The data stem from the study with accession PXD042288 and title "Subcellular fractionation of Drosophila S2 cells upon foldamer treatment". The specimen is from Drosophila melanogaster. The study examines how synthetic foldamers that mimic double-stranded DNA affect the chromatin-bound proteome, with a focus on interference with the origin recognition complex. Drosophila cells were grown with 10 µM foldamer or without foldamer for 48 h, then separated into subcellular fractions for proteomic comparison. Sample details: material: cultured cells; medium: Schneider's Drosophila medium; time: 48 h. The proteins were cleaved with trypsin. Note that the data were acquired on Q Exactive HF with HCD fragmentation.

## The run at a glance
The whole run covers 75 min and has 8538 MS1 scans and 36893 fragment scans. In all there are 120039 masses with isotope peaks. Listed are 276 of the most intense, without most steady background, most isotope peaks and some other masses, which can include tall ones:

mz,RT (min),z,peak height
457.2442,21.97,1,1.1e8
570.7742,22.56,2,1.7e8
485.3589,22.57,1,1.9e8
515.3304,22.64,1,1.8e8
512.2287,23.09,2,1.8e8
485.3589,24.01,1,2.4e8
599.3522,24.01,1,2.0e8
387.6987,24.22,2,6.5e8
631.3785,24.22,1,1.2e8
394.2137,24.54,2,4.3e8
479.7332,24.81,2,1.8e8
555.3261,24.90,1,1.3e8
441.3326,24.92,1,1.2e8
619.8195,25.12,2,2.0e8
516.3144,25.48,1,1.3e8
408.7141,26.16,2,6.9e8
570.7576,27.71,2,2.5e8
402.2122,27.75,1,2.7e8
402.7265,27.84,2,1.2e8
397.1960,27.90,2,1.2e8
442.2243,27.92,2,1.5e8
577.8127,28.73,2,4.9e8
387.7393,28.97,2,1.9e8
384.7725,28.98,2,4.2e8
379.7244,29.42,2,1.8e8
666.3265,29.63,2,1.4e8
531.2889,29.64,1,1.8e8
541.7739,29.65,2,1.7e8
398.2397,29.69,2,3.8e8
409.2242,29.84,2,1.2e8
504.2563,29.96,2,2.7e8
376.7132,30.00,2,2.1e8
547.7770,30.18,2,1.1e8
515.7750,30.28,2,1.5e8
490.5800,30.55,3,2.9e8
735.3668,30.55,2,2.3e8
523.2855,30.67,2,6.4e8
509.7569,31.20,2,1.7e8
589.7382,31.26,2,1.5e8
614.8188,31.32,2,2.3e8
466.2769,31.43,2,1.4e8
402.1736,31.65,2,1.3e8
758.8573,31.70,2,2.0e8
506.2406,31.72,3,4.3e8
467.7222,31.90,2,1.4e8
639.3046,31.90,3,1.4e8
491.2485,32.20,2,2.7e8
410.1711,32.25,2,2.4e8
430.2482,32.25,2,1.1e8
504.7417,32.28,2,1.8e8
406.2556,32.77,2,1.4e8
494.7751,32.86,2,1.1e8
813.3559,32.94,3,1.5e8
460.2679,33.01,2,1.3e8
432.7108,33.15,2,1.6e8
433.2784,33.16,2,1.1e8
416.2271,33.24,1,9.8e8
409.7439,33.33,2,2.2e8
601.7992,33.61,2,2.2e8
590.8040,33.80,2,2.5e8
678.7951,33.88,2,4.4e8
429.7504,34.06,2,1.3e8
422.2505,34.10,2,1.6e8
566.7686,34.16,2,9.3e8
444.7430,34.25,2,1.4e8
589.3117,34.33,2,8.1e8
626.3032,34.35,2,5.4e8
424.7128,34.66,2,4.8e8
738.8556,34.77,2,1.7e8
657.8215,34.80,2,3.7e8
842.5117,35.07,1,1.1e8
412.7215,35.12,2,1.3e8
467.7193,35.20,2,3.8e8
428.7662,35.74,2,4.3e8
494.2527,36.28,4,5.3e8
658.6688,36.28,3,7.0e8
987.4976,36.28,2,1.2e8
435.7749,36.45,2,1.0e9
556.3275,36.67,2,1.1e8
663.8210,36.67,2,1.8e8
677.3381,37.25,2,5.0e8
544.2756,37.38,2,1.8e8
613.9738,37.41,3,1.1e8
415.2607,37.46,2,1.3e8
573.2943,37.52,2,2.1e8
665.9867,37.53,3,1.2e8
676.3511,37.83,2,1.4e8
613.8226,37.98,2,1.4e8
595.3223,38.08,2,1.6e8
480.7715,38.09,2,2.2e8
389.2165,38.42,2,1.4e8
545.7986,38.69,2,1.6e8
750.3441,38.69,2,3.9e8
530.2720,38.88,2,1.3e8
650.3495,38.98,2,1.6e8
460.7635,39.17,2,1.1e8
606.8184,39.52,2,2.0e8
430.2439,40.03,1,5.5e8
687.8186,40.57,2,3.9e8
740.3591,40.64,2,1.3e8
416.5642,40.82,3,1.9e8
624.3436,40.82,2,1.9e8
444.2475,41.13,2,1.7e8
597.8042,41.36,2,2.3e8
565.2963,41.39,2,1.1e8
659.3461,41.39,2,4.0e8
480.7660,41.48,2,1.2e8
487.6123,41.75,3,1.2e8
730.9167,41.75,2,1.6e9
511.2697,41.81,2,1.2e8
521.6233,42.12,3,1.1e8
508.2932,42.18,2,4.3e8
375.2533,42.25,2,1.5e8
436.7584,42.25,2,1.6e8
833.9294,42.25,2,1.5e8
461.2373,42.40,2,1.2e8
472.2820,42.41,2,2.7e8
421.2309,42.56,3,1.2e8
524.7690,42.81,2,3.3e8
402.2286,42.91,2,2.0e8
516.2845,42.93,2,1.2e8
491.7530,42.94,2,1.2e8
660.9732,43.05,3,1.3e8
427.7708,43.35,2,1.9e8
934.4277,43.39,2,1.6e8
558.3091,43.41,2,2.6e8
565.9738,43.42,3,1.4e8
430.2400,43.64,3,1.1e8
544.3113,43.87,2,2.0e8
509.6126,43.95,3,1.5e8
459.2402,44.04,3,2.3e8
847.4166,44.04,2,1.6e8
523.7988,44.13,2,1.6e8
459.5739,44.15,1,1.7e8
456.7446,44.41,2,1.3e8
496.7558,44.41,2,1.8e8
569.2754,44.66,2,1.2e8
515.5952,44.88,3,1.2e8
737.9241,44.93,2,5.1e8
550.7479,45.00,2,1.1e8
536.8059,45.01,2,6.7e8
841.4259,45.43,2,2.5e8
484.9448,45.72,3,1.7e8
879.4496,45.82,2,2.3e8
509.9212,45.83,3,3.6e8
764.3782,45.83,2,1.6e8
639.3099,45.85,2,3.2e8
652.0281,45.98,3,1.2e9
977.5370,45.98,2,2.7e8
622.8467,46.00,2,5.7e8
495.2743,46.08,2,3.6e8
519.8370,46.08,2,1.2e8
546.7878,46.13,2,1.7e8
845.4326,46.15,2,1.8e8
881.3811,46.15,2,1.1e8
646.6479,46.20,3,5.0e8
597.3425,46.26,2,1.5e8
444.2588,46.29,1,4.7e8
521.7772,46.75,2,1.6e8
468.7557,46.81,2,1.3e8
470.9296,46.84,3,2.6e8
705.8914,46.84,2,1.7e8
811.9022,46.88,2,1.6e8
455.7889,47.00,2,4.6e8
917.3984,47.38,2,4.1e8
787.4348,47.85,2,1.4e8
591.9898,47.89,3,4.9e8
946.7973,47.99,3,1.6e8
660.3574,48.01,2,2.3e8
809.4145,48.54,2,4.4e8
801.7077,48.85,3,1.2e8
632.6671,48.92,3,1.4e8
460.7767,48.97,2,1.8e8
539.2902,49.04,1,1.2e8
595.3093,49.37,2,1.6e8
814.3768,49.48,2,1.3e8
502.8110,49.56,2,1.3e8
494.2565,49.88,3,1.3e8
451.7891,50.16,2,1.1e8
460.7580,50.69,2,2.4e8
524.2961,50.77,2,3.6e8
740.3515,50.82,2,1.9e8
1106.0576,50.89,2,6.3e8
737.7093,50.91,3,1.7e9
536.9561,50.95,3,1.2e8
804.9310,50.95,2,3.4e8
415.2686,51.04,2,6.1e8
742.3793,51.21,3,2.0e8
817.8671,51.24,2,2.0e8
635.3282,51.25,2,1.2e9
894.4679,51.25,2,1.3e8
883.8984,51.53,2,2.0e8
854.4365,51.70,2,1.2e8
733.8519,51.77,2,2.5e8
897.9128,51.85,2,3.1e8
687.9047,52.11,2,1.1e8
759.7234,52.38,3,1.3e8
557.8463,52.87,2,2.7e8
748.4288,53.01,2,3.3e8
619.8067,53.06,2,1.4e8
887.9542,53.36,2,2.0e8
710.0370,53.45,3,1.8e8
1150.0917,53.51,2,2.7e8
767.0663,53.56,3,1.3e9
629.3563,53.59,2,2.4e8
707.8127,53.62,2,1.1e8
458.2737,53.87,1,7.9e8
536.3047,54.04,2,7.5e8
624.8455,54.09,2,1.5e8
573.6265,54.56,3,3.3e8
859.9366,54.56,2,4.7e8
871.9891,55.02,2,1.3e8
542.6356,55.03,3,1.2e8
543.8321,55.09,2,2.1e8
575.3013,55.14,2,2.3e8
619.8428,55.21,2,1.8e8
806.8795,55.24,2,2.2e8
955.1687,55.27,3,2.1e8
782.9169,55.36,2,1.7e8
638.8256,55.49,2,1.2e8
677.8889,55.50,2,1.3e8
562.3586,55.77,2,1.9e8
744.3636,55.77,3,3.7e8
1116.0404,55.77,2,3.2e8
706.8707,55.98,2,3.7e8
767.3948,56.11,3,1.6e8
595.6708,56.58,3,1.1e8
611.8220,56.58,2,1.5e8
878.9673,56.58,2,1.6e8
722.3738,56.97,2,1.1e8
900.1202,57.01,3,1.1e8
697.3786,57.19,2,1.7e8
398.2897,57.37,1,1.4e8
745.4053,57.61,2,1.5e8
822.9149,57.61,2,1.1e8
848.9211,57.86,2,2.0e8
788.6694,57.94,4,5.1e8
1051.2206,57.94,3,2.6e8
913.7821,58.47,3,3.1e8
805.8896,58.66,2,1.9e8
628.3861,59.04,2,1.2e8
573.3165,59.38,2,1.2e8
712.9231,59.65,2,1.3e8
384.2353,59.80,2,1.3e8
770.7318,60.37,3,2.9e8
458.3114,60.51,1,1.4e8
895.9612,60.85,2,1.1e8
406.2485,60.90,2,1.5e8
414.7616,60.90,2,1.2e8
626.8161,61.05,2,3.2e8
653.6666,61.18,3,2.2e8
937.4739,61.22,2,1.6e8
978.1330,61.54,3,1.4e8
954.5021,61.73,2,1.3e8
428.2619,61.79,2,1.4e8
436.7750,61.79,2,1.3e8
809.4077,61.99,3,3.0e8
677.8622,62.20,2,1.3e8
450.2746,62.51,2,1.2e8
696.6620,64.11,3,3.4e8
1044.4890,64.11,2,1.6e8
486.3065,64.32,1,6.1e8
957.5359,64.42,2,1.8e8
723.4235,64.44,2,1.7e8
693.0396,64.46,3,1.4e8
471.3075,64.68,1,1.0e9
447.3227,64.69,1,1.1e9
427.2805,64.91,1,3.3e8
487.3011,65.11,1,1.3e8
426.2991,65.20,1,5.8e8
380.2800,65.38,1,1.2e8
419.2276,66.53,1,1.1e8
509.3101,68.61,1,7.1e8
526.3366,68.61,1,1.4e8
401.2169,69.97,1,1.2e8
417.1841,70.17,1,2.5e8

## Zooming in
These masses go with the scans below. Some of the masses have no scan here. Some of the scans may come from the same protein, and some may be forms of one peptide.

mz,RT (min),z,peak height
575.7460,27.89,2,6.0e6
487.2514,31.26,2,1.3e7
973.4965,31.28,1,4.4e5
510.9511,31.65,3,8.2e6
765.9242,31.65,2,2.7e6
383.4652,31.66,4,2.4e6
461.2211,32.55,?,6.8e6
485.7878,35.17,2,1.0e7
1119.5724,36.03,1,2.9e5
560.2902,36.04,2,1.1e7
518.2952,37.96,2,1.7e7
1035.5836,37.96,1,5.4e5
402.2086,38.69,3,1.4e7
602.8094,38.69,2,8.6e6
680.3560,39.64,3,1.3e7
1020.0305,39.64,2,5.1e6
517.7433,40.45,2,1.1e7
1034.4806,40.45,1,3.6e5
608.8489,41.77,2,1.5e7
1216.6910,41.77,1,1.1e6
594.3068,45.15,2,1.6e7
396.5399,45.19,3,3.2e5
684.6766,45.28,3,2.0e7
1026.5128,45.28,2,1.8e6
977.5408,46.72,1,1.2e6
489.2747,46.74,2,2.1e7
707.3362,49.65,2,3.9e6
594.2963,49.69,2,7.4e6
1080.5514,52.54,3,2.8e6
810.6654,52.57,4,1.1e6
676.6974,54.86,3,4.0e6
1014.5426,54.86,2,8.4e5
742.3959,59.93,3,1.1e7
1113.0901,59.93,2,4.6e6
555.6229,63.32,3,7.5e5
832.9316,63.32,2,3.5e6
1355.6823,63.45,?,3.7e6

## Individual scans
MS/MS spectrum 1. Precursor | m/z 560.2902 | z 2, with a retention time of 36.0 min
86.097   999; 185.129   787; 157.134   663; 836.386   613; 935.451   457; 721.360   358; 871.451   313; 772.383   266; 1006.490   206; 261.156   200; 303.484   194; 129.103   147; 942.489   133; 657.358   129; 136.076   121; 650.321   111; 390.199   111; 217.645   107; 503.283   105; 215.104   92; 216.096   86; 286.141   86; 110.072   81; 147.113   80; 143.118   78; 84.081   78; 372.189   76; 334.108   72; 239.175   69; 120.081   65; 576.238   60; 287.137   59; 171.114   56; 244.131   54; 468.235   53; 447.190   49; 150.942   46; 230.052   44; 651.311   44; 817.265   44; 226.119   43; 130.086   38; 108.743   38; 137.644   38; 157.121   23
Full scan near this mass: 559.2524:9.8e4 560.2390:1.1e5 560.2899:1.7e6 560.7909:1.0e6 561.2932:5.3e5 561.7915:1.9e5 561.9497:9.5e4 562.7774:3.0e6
Top hit: LAVDAM[+15.9949]LENK
ID confidence: 0.99
Peaks accounted for: 147.113 y1, 261.156 y2, 390.199 y3, 503.283 y4, 650.321 y5, 721.360 y6, 836.386 y7, 935.451 y8, 468.235 y8^2+, 1006.490 y9, 185.129 b2, 129.103 y1-H2O, 130.086 y1-NH3, 244.131 y2-NH3, 372.189 y3-H2O, 657.358 y6-CH4SO, 772.383 y7-CH4SO, 871.451 y8-CH4SO, 942.489 y9-CH4SO, 157.134 a2, 143.118 int. AV-CO, 171.114 int. AV, 215.104 int. VD, 286.141 int. AVD, 334.108 int. DAM[+15.9949], 447.190 int. DAM[+15.9949]L, 84.081 imm. K-NH3, 86.097 imm. L/I

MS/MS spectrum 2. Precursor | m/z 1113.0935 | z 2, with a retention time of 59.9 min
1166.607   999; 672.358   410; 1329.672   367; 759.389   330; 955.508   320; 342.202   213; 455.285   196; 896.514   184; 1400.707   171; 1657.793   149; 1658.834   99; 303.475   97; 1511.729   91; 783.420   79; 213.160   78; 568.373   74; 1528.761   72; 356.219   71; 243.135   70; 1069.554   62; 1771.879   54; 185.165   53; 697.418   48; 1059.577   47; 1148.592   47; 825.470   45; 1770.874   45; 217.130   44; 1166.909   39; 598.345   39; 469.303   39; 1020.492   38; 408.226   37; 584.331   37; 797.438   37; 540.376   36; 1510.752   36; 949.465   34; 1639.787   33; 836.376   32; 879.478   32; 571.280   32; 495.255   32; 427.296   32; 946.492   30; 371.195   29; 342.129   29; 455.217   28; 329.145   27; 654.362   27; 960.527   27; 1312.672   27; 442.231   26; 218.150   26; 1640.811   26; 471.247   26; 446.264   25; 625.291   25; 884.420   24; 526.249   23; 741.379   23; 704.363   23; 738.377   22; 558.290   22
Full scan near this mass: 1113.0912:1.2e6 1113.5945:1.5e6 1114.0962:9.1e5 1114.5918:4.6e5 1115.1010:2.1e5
Top hit: VLELIEQAYPNPVSPEDLAK
ID confidence: 0.99
Peaks accounted for: 218.150 y2, 446.264 y4, 672.358 y6, 759.389 y7, 955.508 y9, 1069.554 y10, 1166.607 y11, 1329.672 y12, 1400.707 y13, 1528.761 y14, 1657.793 y15, 1770.874 y16, 213.160 b2, 342.202 b3, 455.285 b4, 568.373 b5, 697.418 b6, 825.470 b7, 896.514 b8, 1059.577 b9, 741.379 y7-H2O, 1148.592 y11-H2O, 1510.752 y14-H2O, 1511.729 y14-NH3, 1639.787 y15-H2O, 1640.811 y15-NH3, 879.478 b8-NH3, 185.165 a2, 427.296 a4, 540.376 a5, 243.135 int. LE, 329.145 int. EQA, 342.129 int. PED, 356.219 int. LEL, 371.195 int. IEQ, 408.226 int. PNPV, 442.231 int. IEQA, 455.217 int. PEDL, 469.303 int. LELI, 495.255 int. PNPVS, 526.249 int. PEDLA, 1771.879 y16 13C

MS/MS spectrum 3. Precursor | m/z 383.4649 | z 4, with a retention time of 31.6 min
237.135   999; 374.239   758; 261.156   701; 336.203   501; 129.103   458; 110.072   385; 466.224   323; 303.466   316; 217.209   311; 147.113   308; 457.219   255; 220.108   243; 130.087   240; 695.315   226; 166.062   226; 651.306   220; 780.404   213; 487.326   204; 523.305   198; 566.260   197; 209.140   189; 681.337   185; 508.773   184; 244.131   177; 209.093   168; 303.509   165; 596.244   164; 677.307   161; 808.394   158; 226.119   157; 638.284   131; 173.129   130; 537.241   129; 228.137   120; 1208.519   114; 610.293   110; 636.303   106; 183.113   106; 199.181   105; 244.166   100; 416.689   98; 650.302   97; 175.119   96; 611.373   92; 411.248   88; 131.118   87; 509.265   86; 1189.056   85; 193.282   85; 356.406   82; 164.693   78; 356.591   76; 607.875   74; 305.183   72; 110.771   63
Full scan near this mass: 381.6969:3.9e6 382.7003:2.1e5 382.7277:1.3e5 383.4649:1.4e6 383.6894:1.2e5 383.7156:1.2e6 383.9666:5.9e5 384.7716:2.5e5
Top hit: VHVAGGDHTGIIINK
ID confidence: 0.99
Peaks accounted for: 147.113 y1, 261.156 y2, 374.239 y3, 487.326 y4, 244.166 y4^2+, 237.135 b2, 336.203 b3, 466.224 b10^2+, 129.103 y1-H2O, 130.087 y1-NH3, 244.131 y2-NH3, 457.219 b10-H2O^2+, 209.140 a2, 228.137 int. IN, 110.072 imm. H

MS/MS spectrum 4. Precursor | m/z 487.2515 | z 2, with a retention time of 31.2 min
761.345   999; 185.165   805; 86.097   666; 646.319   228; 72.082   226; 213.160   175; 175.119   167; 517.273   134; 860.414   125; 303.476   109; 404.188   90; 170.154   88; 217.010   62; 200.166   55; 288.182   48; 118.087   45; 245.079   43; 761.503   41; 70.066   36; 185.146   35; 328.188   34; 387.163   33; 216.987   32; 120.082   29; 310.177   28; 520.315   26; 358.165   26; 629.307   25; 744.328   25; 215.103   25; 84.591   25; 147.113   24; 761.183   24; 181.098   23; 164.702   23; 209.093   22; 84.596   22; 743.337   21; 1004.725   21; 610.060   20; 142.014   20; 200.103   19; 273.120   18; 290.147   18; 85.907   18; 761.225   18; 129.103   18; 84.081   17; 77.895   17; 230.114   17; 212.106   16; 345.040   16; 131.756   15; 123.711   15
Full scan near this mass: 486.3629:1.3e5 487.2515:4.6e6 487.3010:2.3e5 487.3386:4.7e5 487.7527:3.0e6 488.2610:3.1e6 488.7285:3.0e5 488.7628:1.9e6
Top hit: LVDEINDR
ID confidence: 0.99
Peaks accounted for: 175.119 y1, 290.147 y2, 404.188 y3, 517.273 y4, 646.319 y5, 761.345 y6, 860.414 y7, 213.160 b2, 328.188 b3, 273.120 y2-NH3, 387.163 y3-NH3, 743.337 y6-H2O, 310.177 b3-H2O, 185.165 a2, 215.103 int. VD, 245.079 int. DE, 72.082 imm. V, 86.097 imm. L/I

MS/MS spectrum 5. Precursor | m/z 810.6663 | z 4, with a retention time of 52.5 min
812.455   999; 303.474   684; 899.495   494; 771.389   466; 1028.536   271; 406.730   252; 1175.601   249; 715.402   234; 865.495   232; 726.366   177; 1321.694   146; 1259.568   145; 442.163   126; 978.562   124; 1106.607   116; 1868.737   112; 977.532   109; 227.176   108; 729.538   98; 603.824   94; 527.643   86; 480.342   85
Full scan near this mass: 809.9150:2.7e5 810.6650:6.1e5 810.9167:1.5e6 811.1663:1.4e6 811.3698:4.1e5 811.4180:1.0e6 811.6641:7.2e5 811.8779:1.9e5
Top hit: ILEETSAPPSRPLSLEESQFESPPLTQEK
ID confidence: 0.60
Alternative assignments: something else (confidence 0.40)
Peaks accounted for: 715.402 y6, 812.455 y7, 406.730 y7^2+, 899.495 y8, 1028.536 y9, 1175.601 y10, 227.176 b2, 726.366 b7-H2O

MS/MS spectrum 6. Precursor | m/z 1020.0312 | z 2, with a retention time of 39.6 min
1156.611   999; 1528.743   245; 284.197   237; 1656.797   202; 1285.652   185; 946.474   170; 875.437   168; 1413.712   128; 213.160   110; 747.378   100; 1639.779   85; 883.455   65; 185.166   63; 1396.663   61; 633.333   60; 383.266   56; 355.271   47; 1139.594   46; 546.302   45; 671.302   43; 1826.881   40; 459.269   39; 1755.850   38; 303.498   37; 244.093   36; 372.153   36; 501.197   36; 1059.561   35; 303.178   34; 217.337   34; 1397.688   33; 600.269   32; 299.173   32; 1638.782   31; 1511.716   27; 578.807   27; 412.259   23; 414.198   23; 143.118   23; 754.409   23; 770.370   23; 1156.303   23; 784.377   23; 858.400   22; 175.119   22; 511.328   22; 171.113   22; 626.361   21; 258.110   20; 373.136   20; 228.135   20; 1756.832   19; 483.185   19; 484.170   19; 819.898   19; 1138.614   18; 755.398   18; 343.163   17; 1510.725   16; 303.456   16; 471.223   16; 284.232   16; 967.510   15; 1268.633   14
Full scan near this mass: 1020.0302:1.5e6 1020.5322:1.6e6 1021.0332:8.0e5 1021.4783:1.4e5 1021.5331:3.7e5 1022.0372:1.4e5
Top hit: IVAVQDQEPLAQNSSGVQR
ID confidence: 0.99
Peaks accounted for: 175.119 y1, 303.178 y2, 459.269 y4, 546.302 y5, 633.333 y6, 747.378 y7, 875.437 y8, 946.474 y9, 1059.561 y10, 1156.611 y11, 578.807 y11^2+, 1285.652 y12, 1413.712 y13, 1528.743 y14, 1656.797 y15, 1755.850 y16, 213.160 b2, 284.197 b3, 383.266 b4, 511.328 b5, 754.409 b7, 883.455 b8, 858.400 y8-NH3, 1139.594 y11-NH3, 1268.633 y12-NH3, 1510.725 y14-H2O, 1511.716 y14-NH3, 1638.782 y15-H2O, 1639.779 y15-NH3, 819.898 y15-H2O^2+, 185.166 a2, 355.271 a4, 143.118 int. VA-CO, 171.113 int. VA, 228.135 int. VQ, 244.093 int. QD, 258.110 int. QE, 299.173 int. AVQ, 343.163 int. VQD, 372.153 int. QDQ, 373.136 int. DQE, 414.198 int. AVQD, 471.223 int. VQDQ, 501.197 int. QDQE

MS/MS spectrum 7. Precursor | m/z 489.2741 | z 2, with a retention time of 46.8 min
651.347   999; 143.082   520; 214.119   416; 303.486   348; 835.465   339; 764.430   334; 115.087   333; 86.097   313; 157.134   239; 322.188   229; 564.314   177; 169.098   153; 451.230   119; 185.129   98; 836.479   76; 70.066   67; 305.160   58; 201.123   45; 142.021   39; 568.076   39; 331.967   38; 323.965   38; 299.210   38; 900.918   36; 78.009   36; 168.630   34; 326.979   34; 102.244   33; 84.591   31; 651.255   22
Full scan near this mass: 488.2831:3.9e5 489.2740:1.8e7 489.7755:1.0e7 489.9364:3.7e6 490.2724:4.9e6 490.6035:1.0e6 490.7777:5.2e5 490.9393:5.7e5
Top hit: AAALSLEFR
ID confidence: 0.99
Peaks accounted for: 322.188 y2, 451.230 y3, 564.314 y4, 651.347 y5, 764.430 y6, 835.465 y7, 143.082 b2, 214.119 b3, 305.160 y2-NH3, 115.087 a2, 157.134 int. AL-CO, 185.129 int. AL, 201.123 int. LS, 86.097 imm. L/I

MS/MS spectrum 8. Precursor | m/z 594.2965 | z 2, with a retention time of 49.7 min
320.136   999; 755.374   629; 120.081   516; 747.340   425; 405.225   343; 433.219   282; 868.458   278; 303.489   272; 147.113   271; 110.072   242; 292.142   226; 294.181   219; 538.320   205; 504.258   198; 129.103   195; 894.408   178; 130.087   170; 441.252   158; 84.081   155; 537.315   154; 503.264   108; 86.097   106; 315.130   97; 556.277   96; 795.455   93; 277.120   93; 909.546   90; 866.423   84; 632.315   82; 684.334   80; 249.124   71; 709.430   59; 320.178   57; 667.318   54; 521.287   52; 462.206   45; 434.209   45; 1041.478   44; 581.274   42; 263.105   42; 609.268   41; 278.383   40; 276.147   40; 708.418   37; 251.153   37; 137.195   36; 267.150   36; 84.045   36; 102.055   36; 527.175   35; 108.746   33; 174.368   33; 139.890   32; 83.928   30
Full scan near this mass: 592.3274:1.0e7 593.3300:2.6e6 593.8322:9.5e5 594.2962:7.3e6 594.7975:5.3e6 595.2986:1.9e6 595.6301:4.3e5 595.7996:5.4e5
Top hit: [-17.0265]-QAHIAQDFFK
ID confidence: 0.99
Peaks accounted for: 147.113 y1, 294.181 y2, 441.252 y3, 556.277 y4, 684.334 y5, 755.374 y6, 868.458 y7, 503.264 y8^2+, 320.136 b3, 433.219 b4, 504.258 b5, 632.315 b6, 747.340 b7, 894.408 b8, 1041.478 b9, 129.103 y1-H2O, 130.087 y1-NH3, 84.045 a1, 292.142 a3, 405.225 a4, 263.105 int. DF, 315.130 int. AQD, 84.081 imm. K-NH3, 86.097 imm. L/I, 110.072 imm. H, 120.081 imm. F

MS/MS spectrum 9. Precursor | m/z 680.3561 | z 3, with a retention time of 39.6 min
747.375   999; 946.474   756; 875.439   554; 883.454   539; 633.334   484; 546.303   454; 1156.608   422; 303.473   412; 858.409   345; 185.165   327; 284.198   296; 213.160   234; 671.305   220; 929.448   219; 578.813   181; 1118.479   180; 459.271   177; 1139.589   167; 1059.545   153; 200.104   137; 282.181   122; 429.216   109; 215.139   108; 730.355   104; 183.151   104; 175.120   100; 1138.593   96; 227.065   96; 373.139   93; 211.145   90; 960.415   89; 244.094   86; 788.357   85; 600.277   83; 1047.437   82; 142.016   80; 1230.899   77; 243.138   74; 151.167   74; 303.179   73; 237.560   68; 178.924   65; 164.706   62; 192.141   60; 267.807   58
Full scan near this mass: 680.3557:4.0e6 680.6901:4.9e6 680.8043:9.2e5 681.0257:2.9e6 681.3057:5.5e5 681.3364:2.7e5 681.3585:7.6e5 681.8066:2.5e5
The same neutral mass as scan 6, in a different charge state and at about the same time. The peaks in common include scan 6's y5, y6, y7, y8, y9, y10, y11 and y11^2+.
Top hit: IVAVQDQEPLAQNSSGVQR
ID confidence: 0.99
Peaks accounted for: 175.120 y1, 303.179 y2, 459.271 y4, 546.303 y5, 633.334 y6, 747.375 y7, 875.439 y8, 946.474 y9, 1059.545 y10, 1156.608 y11, 578.813 y11^2+, 213.160 b2, 284.198 b3, 883.454 b8, 730.355 y7-NH3, 858.409 y8-NH3, 429.216 y8-H2O^2+, 929.448 y9-NH3, 1138.593 y11-H2O, 1139.589 y11-NH3, 185.165 a2, 183.151 int. PL-CO, 200.104 int. AQ, 211.145 int. PL, 244.094 int. QD, 282.181 int. PLA, 373.139 int. DQE
Further peaks fit a co-eluting peptide: LEASGDYSFTDR, 2+, precursor 680.80. Ions: 788.357 y6, 960.415 y8, 1047.437 y9, 1118.479 y10

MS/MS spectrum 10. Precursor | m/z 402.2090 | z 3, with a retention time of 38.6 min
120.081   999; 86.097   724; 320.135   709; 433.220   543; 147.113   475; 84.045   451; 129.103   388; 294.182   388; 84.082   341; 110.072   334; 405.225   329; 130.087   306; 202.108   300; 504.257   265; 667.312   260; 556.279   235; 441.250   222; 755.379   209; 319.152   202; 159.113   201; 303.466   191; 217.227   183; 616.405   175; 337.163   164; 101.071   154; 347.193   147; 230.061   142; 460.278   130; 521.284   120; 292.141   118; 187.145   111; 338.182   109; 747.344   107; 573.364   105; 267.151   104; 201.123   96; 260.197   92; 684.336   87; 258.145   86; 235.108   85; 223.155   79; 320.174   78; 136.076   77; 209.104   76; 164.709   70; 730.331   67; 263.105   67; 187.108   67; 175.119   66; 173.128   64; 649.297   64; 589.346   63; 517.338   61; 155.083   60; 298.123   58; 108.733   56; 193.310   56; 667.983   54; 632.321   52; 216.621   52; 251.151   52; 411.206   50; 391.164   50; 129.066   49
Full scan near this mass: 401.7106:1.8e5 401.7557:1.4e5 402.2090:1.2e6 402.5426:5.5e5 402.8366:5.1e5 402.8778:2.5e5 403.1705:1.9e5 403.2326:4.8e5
Against scan 8, this peptide measures about 17.03 Da heavier. Shared peaks include scan 8's y1, y2, y3, y4, y5 and y6. Moved by the same mass: scan 8's b3 to 337.163, b5 to 521.284.
Top hit: QAHIAQDFFK
ID confidence: 0.99
Peaks accounted for: 147.113 y1, 294.182 y2, 441.250 y3, 556.279 y4, 684.336 y5, 755.379 y6, 337.163 b3, 521.284 b5, 129.103 y1-H2O, 130.087 y1-NH3, 667.312 y5-NH3, 319.152 b3-H2O, 320.135 b3-NH3, 433.220 b4-NH3, 216.621 b4-H2O^2+, 504.257 b5-NH3, 632.321 b6-NH3, 747.344 b7-NH3, 101.071 a1, 209.104 int. AH, 223.155 int. HI-CO, 235.108 int. DF-CO, 251.151 int. HI, 263.105 int. DF, 391.164 int. QDF, 84.045 imm. Q-NH3, 84.082 imm. K-NH3, 86.097 imm. L/I, 110.072 imm. H, 120.081 imm. F

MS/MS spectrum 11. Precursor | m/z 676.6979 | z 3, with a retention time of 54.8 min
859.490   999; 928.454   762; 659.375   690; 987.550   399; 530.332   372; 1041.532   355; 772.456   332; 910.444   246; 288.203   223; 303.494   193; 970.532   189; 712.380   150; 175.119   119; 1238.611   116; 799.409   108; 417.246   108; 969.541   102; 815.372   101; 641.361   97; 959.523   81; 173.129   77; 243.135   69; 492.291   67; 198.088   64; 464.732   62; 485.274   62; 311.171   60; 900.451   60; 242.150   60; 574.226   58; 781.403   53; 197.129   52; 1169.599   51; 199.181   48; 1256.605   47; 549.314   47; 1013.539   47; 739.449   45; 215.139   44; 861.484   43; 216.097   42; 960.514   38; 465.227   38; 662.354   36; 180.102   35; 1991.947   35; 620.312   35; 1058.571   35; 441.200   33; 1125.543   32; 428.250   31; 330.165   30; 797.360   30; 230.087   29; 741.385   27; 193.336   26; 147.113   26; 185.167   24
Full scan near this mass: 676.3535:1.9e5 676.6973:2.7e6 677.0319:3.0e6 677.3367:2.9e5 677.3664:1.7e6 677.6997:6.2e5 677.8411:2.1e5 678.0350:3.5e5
Top hit: LLQHGYSEIQSIEIELR
ID confidence: 0.99
Peaks accounted for: 175.119 y1, 288.203 y2, 417.246 y3, 530.332 y4, 659.375 y5, 772.456 y6, 859.490 y7, 987.550 y8, 492.291 b4, 549.314 b5, 712.380 b6, 799.409 b7, 928.454 b8, 464.732 b8^2+, 1041.532 b9, 1169.599 b10, 1256.605 b11, 641.361 y5-H2O, 969.541 y8-H2O, 970.532 y8-NH3, 485.274 y8-H2O^2+, 781.403 b7-H2O, 910.444 b8-H2O, 1238.611 b11-H2O, 620.312 b11-NH3^2+, 199.181 a2, 1013.539 a9, 198.088 int. QS-H2O, 215.139 int. EI-CO, 216.097 int. QS, 242.150 int. LQ, 243.135 int. EI, 330.165 int. SEI

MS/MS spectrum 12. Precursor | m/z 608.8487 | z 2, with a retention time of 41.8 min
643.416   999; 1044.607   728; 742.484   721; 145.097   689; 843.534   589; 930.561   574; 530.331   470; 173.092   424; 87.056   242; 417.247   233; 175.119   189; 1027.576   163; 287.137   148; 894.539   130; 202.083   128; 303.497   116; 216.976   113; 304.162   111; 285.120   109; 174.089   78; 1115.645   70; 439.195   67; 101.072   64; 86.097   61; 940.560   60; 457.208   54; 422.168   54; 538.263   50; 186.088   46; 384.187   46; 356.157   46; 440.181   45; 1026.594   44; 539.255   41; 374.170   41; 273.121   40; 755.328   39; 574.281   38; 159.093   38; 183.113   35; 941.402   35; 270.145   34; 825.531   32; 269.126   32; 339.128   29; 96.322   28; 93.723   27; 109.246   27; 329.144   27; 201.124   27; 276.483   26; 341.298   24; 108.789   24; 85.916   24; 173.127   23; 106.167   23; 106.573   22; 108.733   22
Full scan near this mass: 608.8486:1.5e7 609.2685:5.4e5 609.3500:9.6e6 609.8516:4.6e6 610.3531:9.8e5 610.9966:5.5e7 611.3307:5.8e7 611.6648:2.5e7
Top hit: TANSTVILIER
ID confidence: 0.99
Peaks accounted for: 175.119 y1, 304.162 y2, 417.247 y3, 530.331 y4, 643.416 y5, 742.484 y6, 843.534 y7, 930.561 y8, 1044.607 y9, 1115.645 y10, 173.092 b2, 287.137 b3, 374.170 b4, 574.281 b6, 1026.594 y9-H2O, 1027.576 y9-NH3, 269.126 b3-H2O, 356.157 b4-H2O, 457.208 b5-H2O, 145.097 a2, 173.127 int. TV-CO, 174.089 int. NS-CO, 183.113 int. TV-H2O, 186.088 int. AN, 201.124 int. TV, 202.083 int. NS, 273.121 int. ANS, 86.097 imm. L/I, 87.056 imm. N

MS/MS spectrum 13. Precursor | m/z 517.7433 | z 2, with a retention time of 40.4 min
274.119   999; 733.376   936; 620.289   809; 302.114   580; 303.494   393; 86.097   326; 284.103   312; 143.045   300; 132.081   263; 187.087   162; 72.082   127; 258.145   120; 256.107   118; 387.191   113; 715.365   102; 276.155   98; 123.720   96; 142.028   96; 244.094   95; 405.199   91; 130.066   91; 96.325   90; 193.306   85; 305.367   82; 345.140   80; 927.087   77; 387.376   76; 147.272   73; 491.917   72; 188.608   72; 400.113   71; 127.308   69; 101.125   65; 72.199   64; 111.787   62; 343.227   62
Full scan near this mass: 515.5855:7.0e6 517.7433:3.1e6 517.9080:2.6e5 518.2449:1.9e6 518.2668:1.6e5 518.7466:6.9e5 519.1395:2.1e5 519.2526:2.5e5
Top hit: DWLTNEEK
ID confidence: 0.99
Peaks accounted for: 276.155 y2, 405.199 y3, 620.289 y5, 733.376 y6, 302.114 b2, 258.145 y2-H2O, 387.191 y3-H2O, 715.365 y6-H2O, 284.103 b2-H2O, 274.119 a2, 244.094 int. NE, 345.140 int. TNE, 86.097 imm. L/I

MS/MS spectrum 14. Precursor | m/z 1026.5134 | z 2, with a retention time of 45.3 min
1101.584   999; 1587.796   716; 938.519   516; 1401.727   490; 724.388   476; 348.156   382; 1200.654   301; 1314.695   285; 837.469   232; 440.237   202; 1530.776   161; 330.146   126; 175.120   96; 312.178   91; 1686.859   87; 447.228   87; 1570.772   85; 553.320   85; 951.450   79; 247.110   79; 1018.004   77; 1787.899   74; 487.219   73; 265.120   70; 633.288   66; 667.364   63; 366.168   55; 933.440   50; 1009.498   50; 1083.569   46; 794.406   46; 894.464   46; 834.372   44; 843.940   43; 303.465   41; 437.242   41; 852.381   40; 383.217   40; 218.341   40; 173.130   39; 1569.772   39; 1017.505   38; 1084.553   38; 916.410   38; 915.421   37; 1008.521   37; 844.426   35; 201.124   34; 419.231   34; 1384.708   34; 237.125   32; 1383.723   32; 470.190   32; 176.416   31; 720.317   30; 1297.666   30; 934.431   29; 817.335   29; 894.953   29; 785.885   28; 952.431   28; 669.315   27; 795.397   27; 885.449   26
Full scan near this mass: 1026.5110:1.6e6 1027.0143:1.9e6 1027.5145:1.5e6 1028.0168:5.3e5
Top hit: YTTVGESNVYTLGNIGAHR
ID confidence: 0.99
Peaks accounted for: 175.120 y1, 312.178 y2, 383.217 y3, 440.237 y4, 553.320 y5, 667.364 y6, 724.388 y7, 837.469 y8, 938.519 y9, 1101.584 y10, 1200.654 y11, 1314.695 y12, 1401.727 y13, 1530.776 y14, 1587.796 y15, 794.406 y15^2+, 1686.859 y16, 843.940 y16^2+, 1787.899 y17, 894.464 y17^2+, 265.120 b2, 366.168 b3, 852.381 b8, 951.450 b9, 1083.569 y10-H2O, 1084.553 y10-NH3, 1297.666 y12-NH3, 1383.723 y13-H2O, 1384.708 y13-NH3, 1569.772 y15-H2O, 1570.772 y15-NH3, 785.885 y15-NH3^2+, 885.449 y17-H2O^2+, 247.110 b2-H2O, 348.156 b3-H2O, 447.228 b4-H2O, 633.288 b6-H2O, 720.317 b7-H2O, 834.372 b8-H2O, 933.440 b9-H2O, 934.431 b9-NH3, 237.125 a2, 1017.505 prec-H2O^2+, 1018.004 prec-NH3^2+, 173.130 int. TV-CO, 201.124 int. TV

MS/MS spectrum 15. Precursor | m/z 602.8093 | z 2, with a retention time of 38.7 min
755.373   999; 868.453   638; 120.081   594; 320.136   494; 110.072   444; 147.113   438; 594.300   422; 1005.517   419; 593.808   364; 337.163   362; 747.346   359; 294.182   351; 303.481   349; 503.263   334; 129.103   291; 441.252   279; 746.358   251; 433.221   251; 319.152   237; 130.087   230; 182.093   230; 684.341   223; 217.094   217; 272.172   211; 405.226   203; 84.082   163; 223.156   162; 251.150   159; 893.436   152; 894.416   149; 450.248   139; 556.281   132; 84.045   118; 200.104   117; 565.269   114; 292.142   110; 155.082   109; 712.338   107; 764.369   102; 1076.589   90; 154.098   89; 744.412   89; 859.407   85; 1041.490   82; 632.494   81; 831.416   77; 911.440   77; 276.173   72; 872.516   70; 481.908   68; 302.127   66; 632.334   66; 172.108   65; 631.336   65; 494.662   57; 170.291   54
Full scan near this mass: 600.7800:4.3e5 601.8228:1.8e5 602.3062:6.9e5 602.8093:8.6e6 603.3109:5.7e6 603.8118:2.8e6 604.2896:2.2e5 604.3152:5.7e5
Same neutral mass as scan 10, at another charge and at about the same time. Recurring here: scan 10's b3, y1, y2, y3, y4, y5 and y6.
Top hit: QAHIAQDFFK
ID confidence: 0.99
Peaks accounted for: 147.113 y1, 294.182 y2, 441.252 y3, 556.281 y4, 684.341 y5, 755.373 y6, 868.453 y7, 1005.517 y8, 503.263 y8^2+, 200.104 b2, 337.163 b3, 450.248 b4, 764.369 b7, 911.440 b8, 129.103 y1-H2O, 130.087 y1-NH3, 276.173 y2-H2O, 182.093 b2-H2O, 319.152 b3-H2O, 320.136 b3-NH3, 433.221 b4-NH3, 631.336 b6-H2O, 746.358 b7-H2O, 747.346 b7-NH3, 893.436 b8-H2O, 894.416 b8-NH3, 1041.490 b9-NH3, 172.108 a2, 593.808 prec-H2O^2+, 594.300 prec-NH3^2+, 223.156 int. HI-CO, 251.150 int. HI, 84.045 imm. Q-NH3, 84.082 imm. K-NH3, 110.072 imm. H, 120.081 imm. F

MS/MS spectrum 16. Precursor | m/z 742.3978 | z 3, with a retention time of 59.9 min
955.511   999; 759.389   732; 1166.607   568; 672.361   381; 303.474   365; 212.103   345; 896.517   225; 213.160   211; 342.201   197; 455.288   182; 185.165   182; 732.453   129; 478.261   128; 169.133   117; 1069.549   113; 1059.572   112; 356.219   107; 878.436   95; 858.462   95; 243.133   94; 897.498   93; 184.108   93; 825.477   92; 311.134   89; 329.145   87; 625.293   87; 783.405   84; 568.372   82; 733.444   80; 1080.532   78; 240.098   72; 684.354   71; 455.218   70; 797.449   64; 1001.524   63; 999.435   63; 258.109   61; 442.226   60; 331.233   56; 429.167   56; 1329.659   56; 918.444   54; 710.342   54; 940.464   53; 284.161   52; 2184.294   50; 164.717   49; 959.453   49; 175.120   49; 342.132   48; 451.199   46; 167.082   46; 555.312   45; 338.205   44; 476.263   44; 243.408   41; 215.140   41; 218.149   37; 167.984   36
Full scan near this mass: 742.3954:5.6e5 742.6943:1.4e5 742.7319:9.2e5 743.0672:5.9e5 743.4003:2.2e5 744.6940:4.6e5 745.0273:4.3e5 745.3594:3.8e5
The same neutral mass as scan 2, at another charge and at about the same time. Recurring here: that scan's b9, y2, y6, y7, y9, y10, y11 and y12.
Top hit: VLELIEQAYPNPVSPEDLAK
ID confidence: 0.99
Peaks accounted for: 218.149 y2, 331.233 y3, 672.361 y6, 759.389 y7, 858.462 y8, 955.511 y9, 478.261 y9^2+, 1069.549 y10, 1166.607 y11, 1329.659 y12, 213.160 b2, 342.201 b3, 455.288 b4, 568.372 b5, 825.477 b7, 896.517 b8, 1059.572 b9, 185.165 a2, 184.108 int. PN-CO, 212.103 int. PN, 215.140 int. LE-CO, 240.098 int. EQ-H2O, 243.133 int. LE, 258.109 int. EQ, 284.161 int. PVS, 311.134 int. EQA-H2O, 329.145 int. EQA, 342.132 int. PED, 356.219 int. LEL, 455.218 int. PEDL

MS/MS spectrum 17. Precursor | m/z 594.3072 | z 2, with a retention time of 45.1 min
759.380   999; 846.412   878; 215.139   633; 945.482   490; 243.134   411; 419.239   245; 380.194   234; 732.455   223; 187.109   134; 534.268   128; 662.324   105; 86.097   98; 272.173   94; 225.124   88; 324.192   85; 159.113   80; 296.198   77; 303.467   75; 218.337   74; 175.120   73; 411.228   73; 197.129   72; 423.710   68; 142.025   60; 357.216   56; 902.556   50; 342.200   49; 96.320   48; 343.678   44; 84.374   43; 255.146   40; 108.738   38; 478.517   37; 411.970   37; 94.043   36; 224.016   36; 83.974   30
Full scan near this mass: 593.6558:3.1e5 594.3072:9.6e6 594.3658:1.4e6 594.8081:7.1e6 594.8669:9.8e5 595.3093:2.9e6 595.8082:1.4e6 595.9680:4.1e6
Top hit: ELVSPQDFPR
ID confidence: 0.99
Peaks accounted for: 175.120 y1, 272.173 y2, 419.239 y3, 534.268 y4, 662.324 y5, 759.380 y6, 380.194 y6^2+, 846.412 y7, 423.710 y7^2+, 945.482 y8, 243.134 b2, 342.200 b3, 255.146 y2-NH3, 225.124 b2-H2O, 324.192 b3-H2O, 411.228 b4-H2O, 215.139 a2, 159.113 int. VS-CO, 187.109 int. VS, 86.097 imm. L/I

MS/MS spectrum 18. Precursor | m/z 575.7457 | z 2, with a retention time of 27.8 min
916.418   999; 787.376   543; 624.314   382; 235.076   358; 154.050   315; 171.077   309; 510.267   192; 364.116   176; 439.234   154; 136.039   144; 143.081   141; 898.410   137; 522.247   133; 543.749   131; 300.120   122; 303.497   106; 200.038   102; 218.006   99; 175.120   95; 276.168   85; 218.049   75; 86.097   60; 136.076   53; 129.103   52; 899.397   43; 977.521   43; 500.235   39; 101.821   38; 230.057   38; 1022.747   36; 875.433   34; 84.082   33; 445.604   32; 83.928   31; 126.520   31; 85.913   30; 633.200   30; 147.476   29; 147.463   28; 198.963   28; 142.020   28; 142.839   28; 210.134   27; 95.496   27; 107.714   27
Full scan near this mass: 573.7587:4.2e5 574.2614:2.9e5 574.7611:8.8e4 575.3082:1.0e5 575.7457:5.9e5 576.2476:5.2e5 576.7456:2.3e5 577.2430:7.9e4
Top hit: SM[+15.9949]EYNAYTR
ID confidence: 0.99
Peaks accounted for: 175.120 y1, 276.168 y2, 439.234 y3, 510.267 y4, 624.314 y5, 787.376 y6, 916.418 y7, 235.076 b2, 364.116 b3, 898.410 y7-H2O, 899.397 y7-NH3, 171.077 b2-CH4SO, 300.120 b3-CH4SO, 543.749 prec-CH4SO^2+, 136.076 imm. Y

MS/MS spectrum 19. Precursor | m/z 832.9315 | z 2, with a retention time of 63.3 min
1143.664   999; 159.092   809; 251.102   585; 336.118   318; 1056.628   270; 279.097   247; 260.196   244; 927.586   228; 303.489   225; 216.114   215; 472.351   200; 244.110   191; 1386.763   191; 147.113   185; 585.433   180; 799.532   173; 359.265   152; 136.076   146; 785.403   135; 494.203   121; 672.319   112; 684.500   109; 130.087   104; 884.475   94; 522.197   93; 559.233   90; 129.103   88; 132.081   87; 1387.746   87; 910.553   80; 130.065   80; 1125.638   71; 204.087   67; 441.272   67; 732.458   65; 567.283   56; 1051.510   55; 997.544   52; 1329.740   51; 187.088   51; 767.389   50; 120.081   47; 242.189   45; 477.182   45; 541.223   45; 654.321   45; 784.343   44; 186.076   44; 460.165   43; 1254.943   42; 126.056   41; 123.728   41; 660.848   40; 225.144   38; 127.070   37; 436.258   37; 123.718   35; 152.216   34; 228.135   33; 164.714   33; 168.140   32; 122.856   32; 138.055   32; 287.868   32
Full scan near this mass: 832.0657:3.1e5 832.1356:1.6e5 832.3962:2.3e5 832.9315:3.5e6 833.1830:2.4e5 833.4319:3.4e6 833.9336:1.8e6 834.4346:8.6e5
Top hit: DYGWSEQDVLLVIK
ID confidence: 0.99
Peaks accounted for: 147.113 y1, 260.196 y2, 359.265 y3, 472.351 y4, 585.433 y5, 684.500 y6, 799.532 y7, 927.586 y8, 1056.628 y9, 1143.664 y10, 1329.740 y11, 1386.763 y12, 279.097 b2, 336.118 b3, 522.197 b4, 129.103 y1-H2O, 130.087 y1-NH3, 910.553 y8-NH3, 251.102 a2, 494.203 a4, 216.114 int. GW-CO, 244.110 int. GW, 441.272 int. DVLL, 460.165 int. SEQD, 136.076 imm. Y, 159.092 imm. W

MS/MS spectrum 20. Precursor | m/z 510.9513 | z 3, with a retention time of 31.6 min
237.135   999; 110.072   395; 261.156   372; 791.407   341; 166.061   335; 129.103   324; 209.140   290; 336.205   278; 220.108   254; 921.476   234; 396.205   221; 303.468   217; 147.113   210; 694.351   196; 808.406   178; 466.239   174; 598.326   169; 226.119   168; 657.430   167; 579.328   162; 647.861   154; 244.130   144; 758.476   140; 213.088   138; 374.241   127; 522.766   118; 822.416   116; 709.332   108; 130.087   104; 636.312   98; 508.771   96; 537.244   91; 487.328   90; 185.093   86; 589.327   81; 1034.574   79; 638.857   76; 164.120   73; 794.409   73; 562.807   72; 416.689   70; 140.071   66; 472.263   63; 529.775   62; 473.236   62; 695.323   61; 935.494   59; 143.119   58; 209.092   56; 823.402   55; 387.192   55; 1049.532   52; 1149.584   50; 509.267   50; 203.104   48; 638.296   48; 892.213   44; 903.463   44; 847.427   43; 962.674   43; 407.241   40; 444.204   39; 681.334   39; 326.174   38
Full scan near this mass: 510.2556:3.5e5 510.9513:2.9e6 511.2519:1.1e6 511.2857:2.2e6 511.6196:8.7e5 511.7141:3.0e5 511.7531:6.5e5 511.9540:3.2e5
Same neutral mass as scan 3, at another charge and at about the same time. Recurring here: that scan's b2, b3, y1, y2, y3 and y4.
Top hit: VHVAGGDHTGIIINK
ID confidence: 0.99
Peaks accounted for: 147.113 y1, 261.156 y2, 374.241 y3, 487.328 y4, 657.430 y6, 758.476 y7, 562.807 y11^2+, 598.326 y12^2+, 647.861 y13^2+, 237.135 b2, 336.205 b3, 407.241 b4, 636.312 b7, 387.192 b8^2+, 522.766 b11^2+, 129.103 y1-H2O, 130.087 y1-NH3, 244.130 y2-NH3, 589.327 y12-H2O^2+, 638.857 y13-H2O^2+, 209.140 a2, 110.072 imm. H

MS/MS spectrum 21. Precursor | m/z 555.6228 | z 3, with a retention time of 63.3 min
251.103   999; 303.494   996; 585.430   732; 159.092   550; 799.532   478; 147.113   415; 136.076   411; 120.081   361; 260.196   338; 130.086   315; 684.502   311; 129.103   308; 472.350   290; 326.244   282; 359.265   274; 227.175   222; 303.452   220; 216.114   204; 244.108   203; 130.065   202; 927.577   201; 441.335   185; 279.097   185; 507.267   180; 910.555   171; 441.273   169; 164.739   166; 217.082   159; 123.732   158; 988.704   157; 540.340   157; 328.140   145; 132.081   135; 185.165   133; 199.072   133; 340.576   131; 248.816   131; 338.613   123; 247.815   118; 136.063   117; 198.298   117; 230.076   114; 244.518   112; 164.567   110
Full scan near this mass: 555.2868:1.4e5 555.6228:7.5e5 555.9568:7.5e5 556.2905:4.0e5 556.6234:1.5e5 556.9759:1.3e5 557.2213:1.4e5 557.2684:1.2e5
The same neutral mass as scan 19, in a different charge state and at about the same time. Shared peaks include that scan's b2, y1, y2, y3, y4, y5, y6 and y7.
Top hit: DYGWSEQDVLLVIK
ID confidence: 0.99
Peaks accounted for: 147.113 y1, 260.196 y2, 359.265 y3, 472.350 y4, 585.430 y5, 684.502 y6, 799.532 y7, 279.097 b2, 129.103 y1-H2O, 130.086 y1-NH3, 910.555 y8-NH3, 251.103 a2, 199.072 int. SE-H2O, 216.114 int. GW-CO, 217.082 int. SE, 227.175 int. LL, 244.108 int. GW, 326.244 int. VLL, 441.273 int. DVLL, 136.076 imm. Y, 159.092 imm. W

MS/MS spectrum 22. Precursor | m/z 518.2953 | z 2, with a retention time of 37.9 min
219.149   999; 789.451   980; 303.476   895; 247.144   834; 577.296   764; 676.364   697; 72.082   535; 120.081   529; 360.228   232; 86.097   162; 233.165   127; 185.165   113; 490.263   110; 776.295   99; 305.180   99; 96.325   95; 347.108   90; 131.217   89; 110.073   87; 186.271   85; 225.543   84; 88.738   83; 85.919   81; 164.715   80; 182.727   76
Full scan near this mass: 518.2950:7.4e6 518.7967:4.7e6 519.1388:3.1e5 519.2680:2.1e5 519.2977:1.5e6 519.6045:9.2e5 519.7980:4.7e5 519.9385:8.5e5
Top hit: VFLVSANTGK
ID confidence: 0.99
Peaks accounted for: 305.180 y3, 490.263 y5, 577.296 y6, 676.364 y7, 789.451 y8, 247.144 b2, 360.228 b3, 219.149 a2, 72.082 imm. V, 86.097 imm. L/I, 120.081 imm. F

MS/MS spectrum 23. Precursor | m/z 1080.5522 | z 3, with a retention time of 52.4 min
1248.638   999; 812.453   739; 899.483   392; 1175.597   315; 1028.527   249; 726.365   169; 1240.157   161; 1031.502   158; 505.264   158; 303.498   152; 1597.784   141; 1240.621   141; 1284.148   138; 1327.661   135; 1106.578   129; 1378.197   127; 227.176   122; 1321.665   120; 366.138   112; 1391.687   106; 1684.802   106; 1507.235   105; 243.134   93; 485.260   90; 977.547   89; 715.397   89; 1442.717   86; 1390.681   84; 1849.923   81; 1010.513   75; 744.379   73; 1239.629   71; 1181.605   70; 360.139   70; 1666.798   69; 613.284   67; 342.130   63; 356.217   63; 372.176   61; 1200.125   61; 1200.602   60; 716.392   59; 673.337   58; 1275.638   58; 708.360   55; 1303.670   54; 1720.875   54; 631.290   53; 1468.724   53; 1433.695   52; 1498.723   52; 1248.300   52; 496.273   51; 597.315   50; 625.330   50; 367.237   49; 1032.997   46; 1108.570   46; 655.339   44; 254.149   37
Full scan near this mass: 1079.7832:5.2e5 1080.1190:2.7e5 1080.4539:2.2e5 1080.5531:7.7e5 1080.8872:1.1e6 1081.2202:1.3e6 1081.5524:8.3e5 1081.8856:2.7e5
Top hit: ILEETSAPPSRPLSLEESQFESPPLTQEK
ID confidence: 0.99
Peaks accounted for: 505.264 y4, 715.397 y6, 812.453 y7, 899.483 y8, 1028.527 y9, 1175.597 y10, 1303.670 y11, 1390.681 y12, 1200.125 y21^2+, 1248.638 y22^2+, 1284.148 y23^2+, 1327.661 y24^2+, 1378.197 y25^2+, 1442.717 y26^2+, 1507.235 y27^2+, 227.176 b2, 356.217 b3, 485.260 b4, 673.337 b6, 744.379 b7, 1181.605 b11, 1849.923 b17, 1106.578 b20^2+, 1010.513 y9-H2O, 1239.629 y22-H2O^2+, 1275.638 y23-NH3^2+, 1433.695 y26-H2O^2+, 1498.723 y27-NH3^2+, 655.339 b6-H2O, 726.365 b7-H2O, 243.134 int. LE, 342.130 int. EET-H2O, 360.139 int. EET, 372.176 int. LEE, 1391.687 y12 13C

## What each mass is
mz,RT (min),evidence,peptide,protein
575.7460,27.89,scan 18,SM[+15.9949]EYNAYTR,GH15213p (Q8MRM6)
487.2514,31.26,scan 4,LVDEINDR,GH15213p (Q8MRM6)
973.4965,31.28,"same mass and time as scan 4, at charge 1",LVDEINDR,GH15213p (Q8MRM6)
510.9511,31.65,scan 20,VHVAGGDHTGIIINK,GH15213p (Q8MRM6)
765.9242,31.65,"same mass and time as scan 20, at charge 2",VHVAGGDHTGIIINK,GH15213p (Q8MRM6)
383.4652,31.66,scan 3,VHVAGGDHTGIIINK,GH15213p (Q8MRM6)
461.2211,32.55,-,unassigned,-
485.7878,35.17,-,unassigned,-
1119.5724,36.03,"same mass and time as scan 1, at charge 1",LAVDAM[+15.9949]LENK,GH15213p (Q8MRM6)
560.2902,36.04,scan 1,LAVDAM[+15.9949]LENK,GH15213p (Q8MRM6)
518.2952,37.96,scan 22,VFLVSANTGK,GH15213p (Q8MRM6)
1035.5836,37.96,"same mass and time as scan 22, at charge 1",VFLVSANTGK,GH15213p (Q8MRM6)
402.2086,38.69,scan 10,QAHIAQDFFK,GH15213p (Q8MRM6)
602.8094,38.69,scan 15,QAHIAQDFFK,GH15213p (Q8MRM6)
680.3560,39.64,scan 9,IVAVQDQEPLAQNSSGVQR,GH15213p (Q8MRM6)
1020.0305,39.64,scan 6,IVAVQDQEPLAQNSSGVQR,GH15213p (Q8MRM6)
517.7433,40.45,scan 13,DWLTNEEK,GH15213p (Q8MRM6)
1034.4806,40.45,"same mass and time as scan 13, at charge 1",DWLTNEEK,GH15213p (Q8MRM6)
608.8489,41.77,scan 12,TANSTVILIER,GH15213p (Q8MRM6)
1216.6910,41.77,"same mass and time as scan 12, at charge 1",TANSTVILIER,GH15213p (Q8MRM6)
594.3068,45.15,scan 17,ELVSPQDFPR,GH15213p (Q8MRM6)
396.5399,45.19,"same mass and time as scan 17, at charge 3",ELVSPQDFPR,GH15213p (Q8MRM6)
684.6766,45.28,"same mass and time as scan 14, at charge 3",YTTVGESNVYTLGNIGAHR,GH15213p (Q8MRM6)
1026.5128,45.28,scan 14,YTTVGESNVYTLGNIGAHR,GH15213p (Q8MRM6)
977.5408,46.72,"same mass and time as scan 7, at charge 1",AAALSLEFR,GH15213p (Q8MRM6)
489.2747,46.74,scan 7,AAALSLEFR,GH15213p (Q8MRM6)
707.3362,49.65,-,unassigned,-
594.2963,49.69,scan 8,[-17.0265]-QAHIAQDFFK,GH15213p (Q8MRM6)
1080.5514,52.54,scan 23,ILEETSAPPSRPLSLEESQFESPPLTQEK,GH15213p (Q8MRM6)
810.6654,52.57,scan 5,ILEETSAPPSRPLSLEESQFESPPLTQEK (uncertain),"GH15213p (Q8MRM6), if the peptide is right"
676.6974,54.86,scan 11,LLQHGYSEIQSIEIELR,GH15213p (Q8MRM6)
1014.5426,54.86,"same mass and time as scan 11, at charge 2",LLQHGYSEIQSIEIELR,GH15213p (Q8MRM6)
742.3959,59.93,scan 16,VLELIEQAYPNPVSPEDLAK,GH15213p (Q8MRM6)
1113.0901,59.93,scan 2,VLELIEQAYPNPVSPEDLAK,GH15213p (Q8MRM6)
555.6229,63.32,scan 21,DYGWSEQDVLLVIK,GH15213p (Q8MRM6)
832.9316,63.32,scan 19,DYGWSEQDVLLVIK,GH15213p (Q8MRM6)
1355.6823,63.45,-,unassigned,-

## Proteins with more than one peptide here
- Scans 1, 2, 3, 4, 6, 7, 8, 9, 10, 11, 12, 13, 14, 15, 16, 17, 18, 19, 20, 21, 22 and 23: 16 peptides of GH15213p (Dmel\CG12065, Q8MRM6). These scans cover residues 55-73, 91-101, 103-125, 137-155, 169-196, 208-287, 297-305, 341-350 and 356-374 of its 641 residues. Scan 5 may belong here too.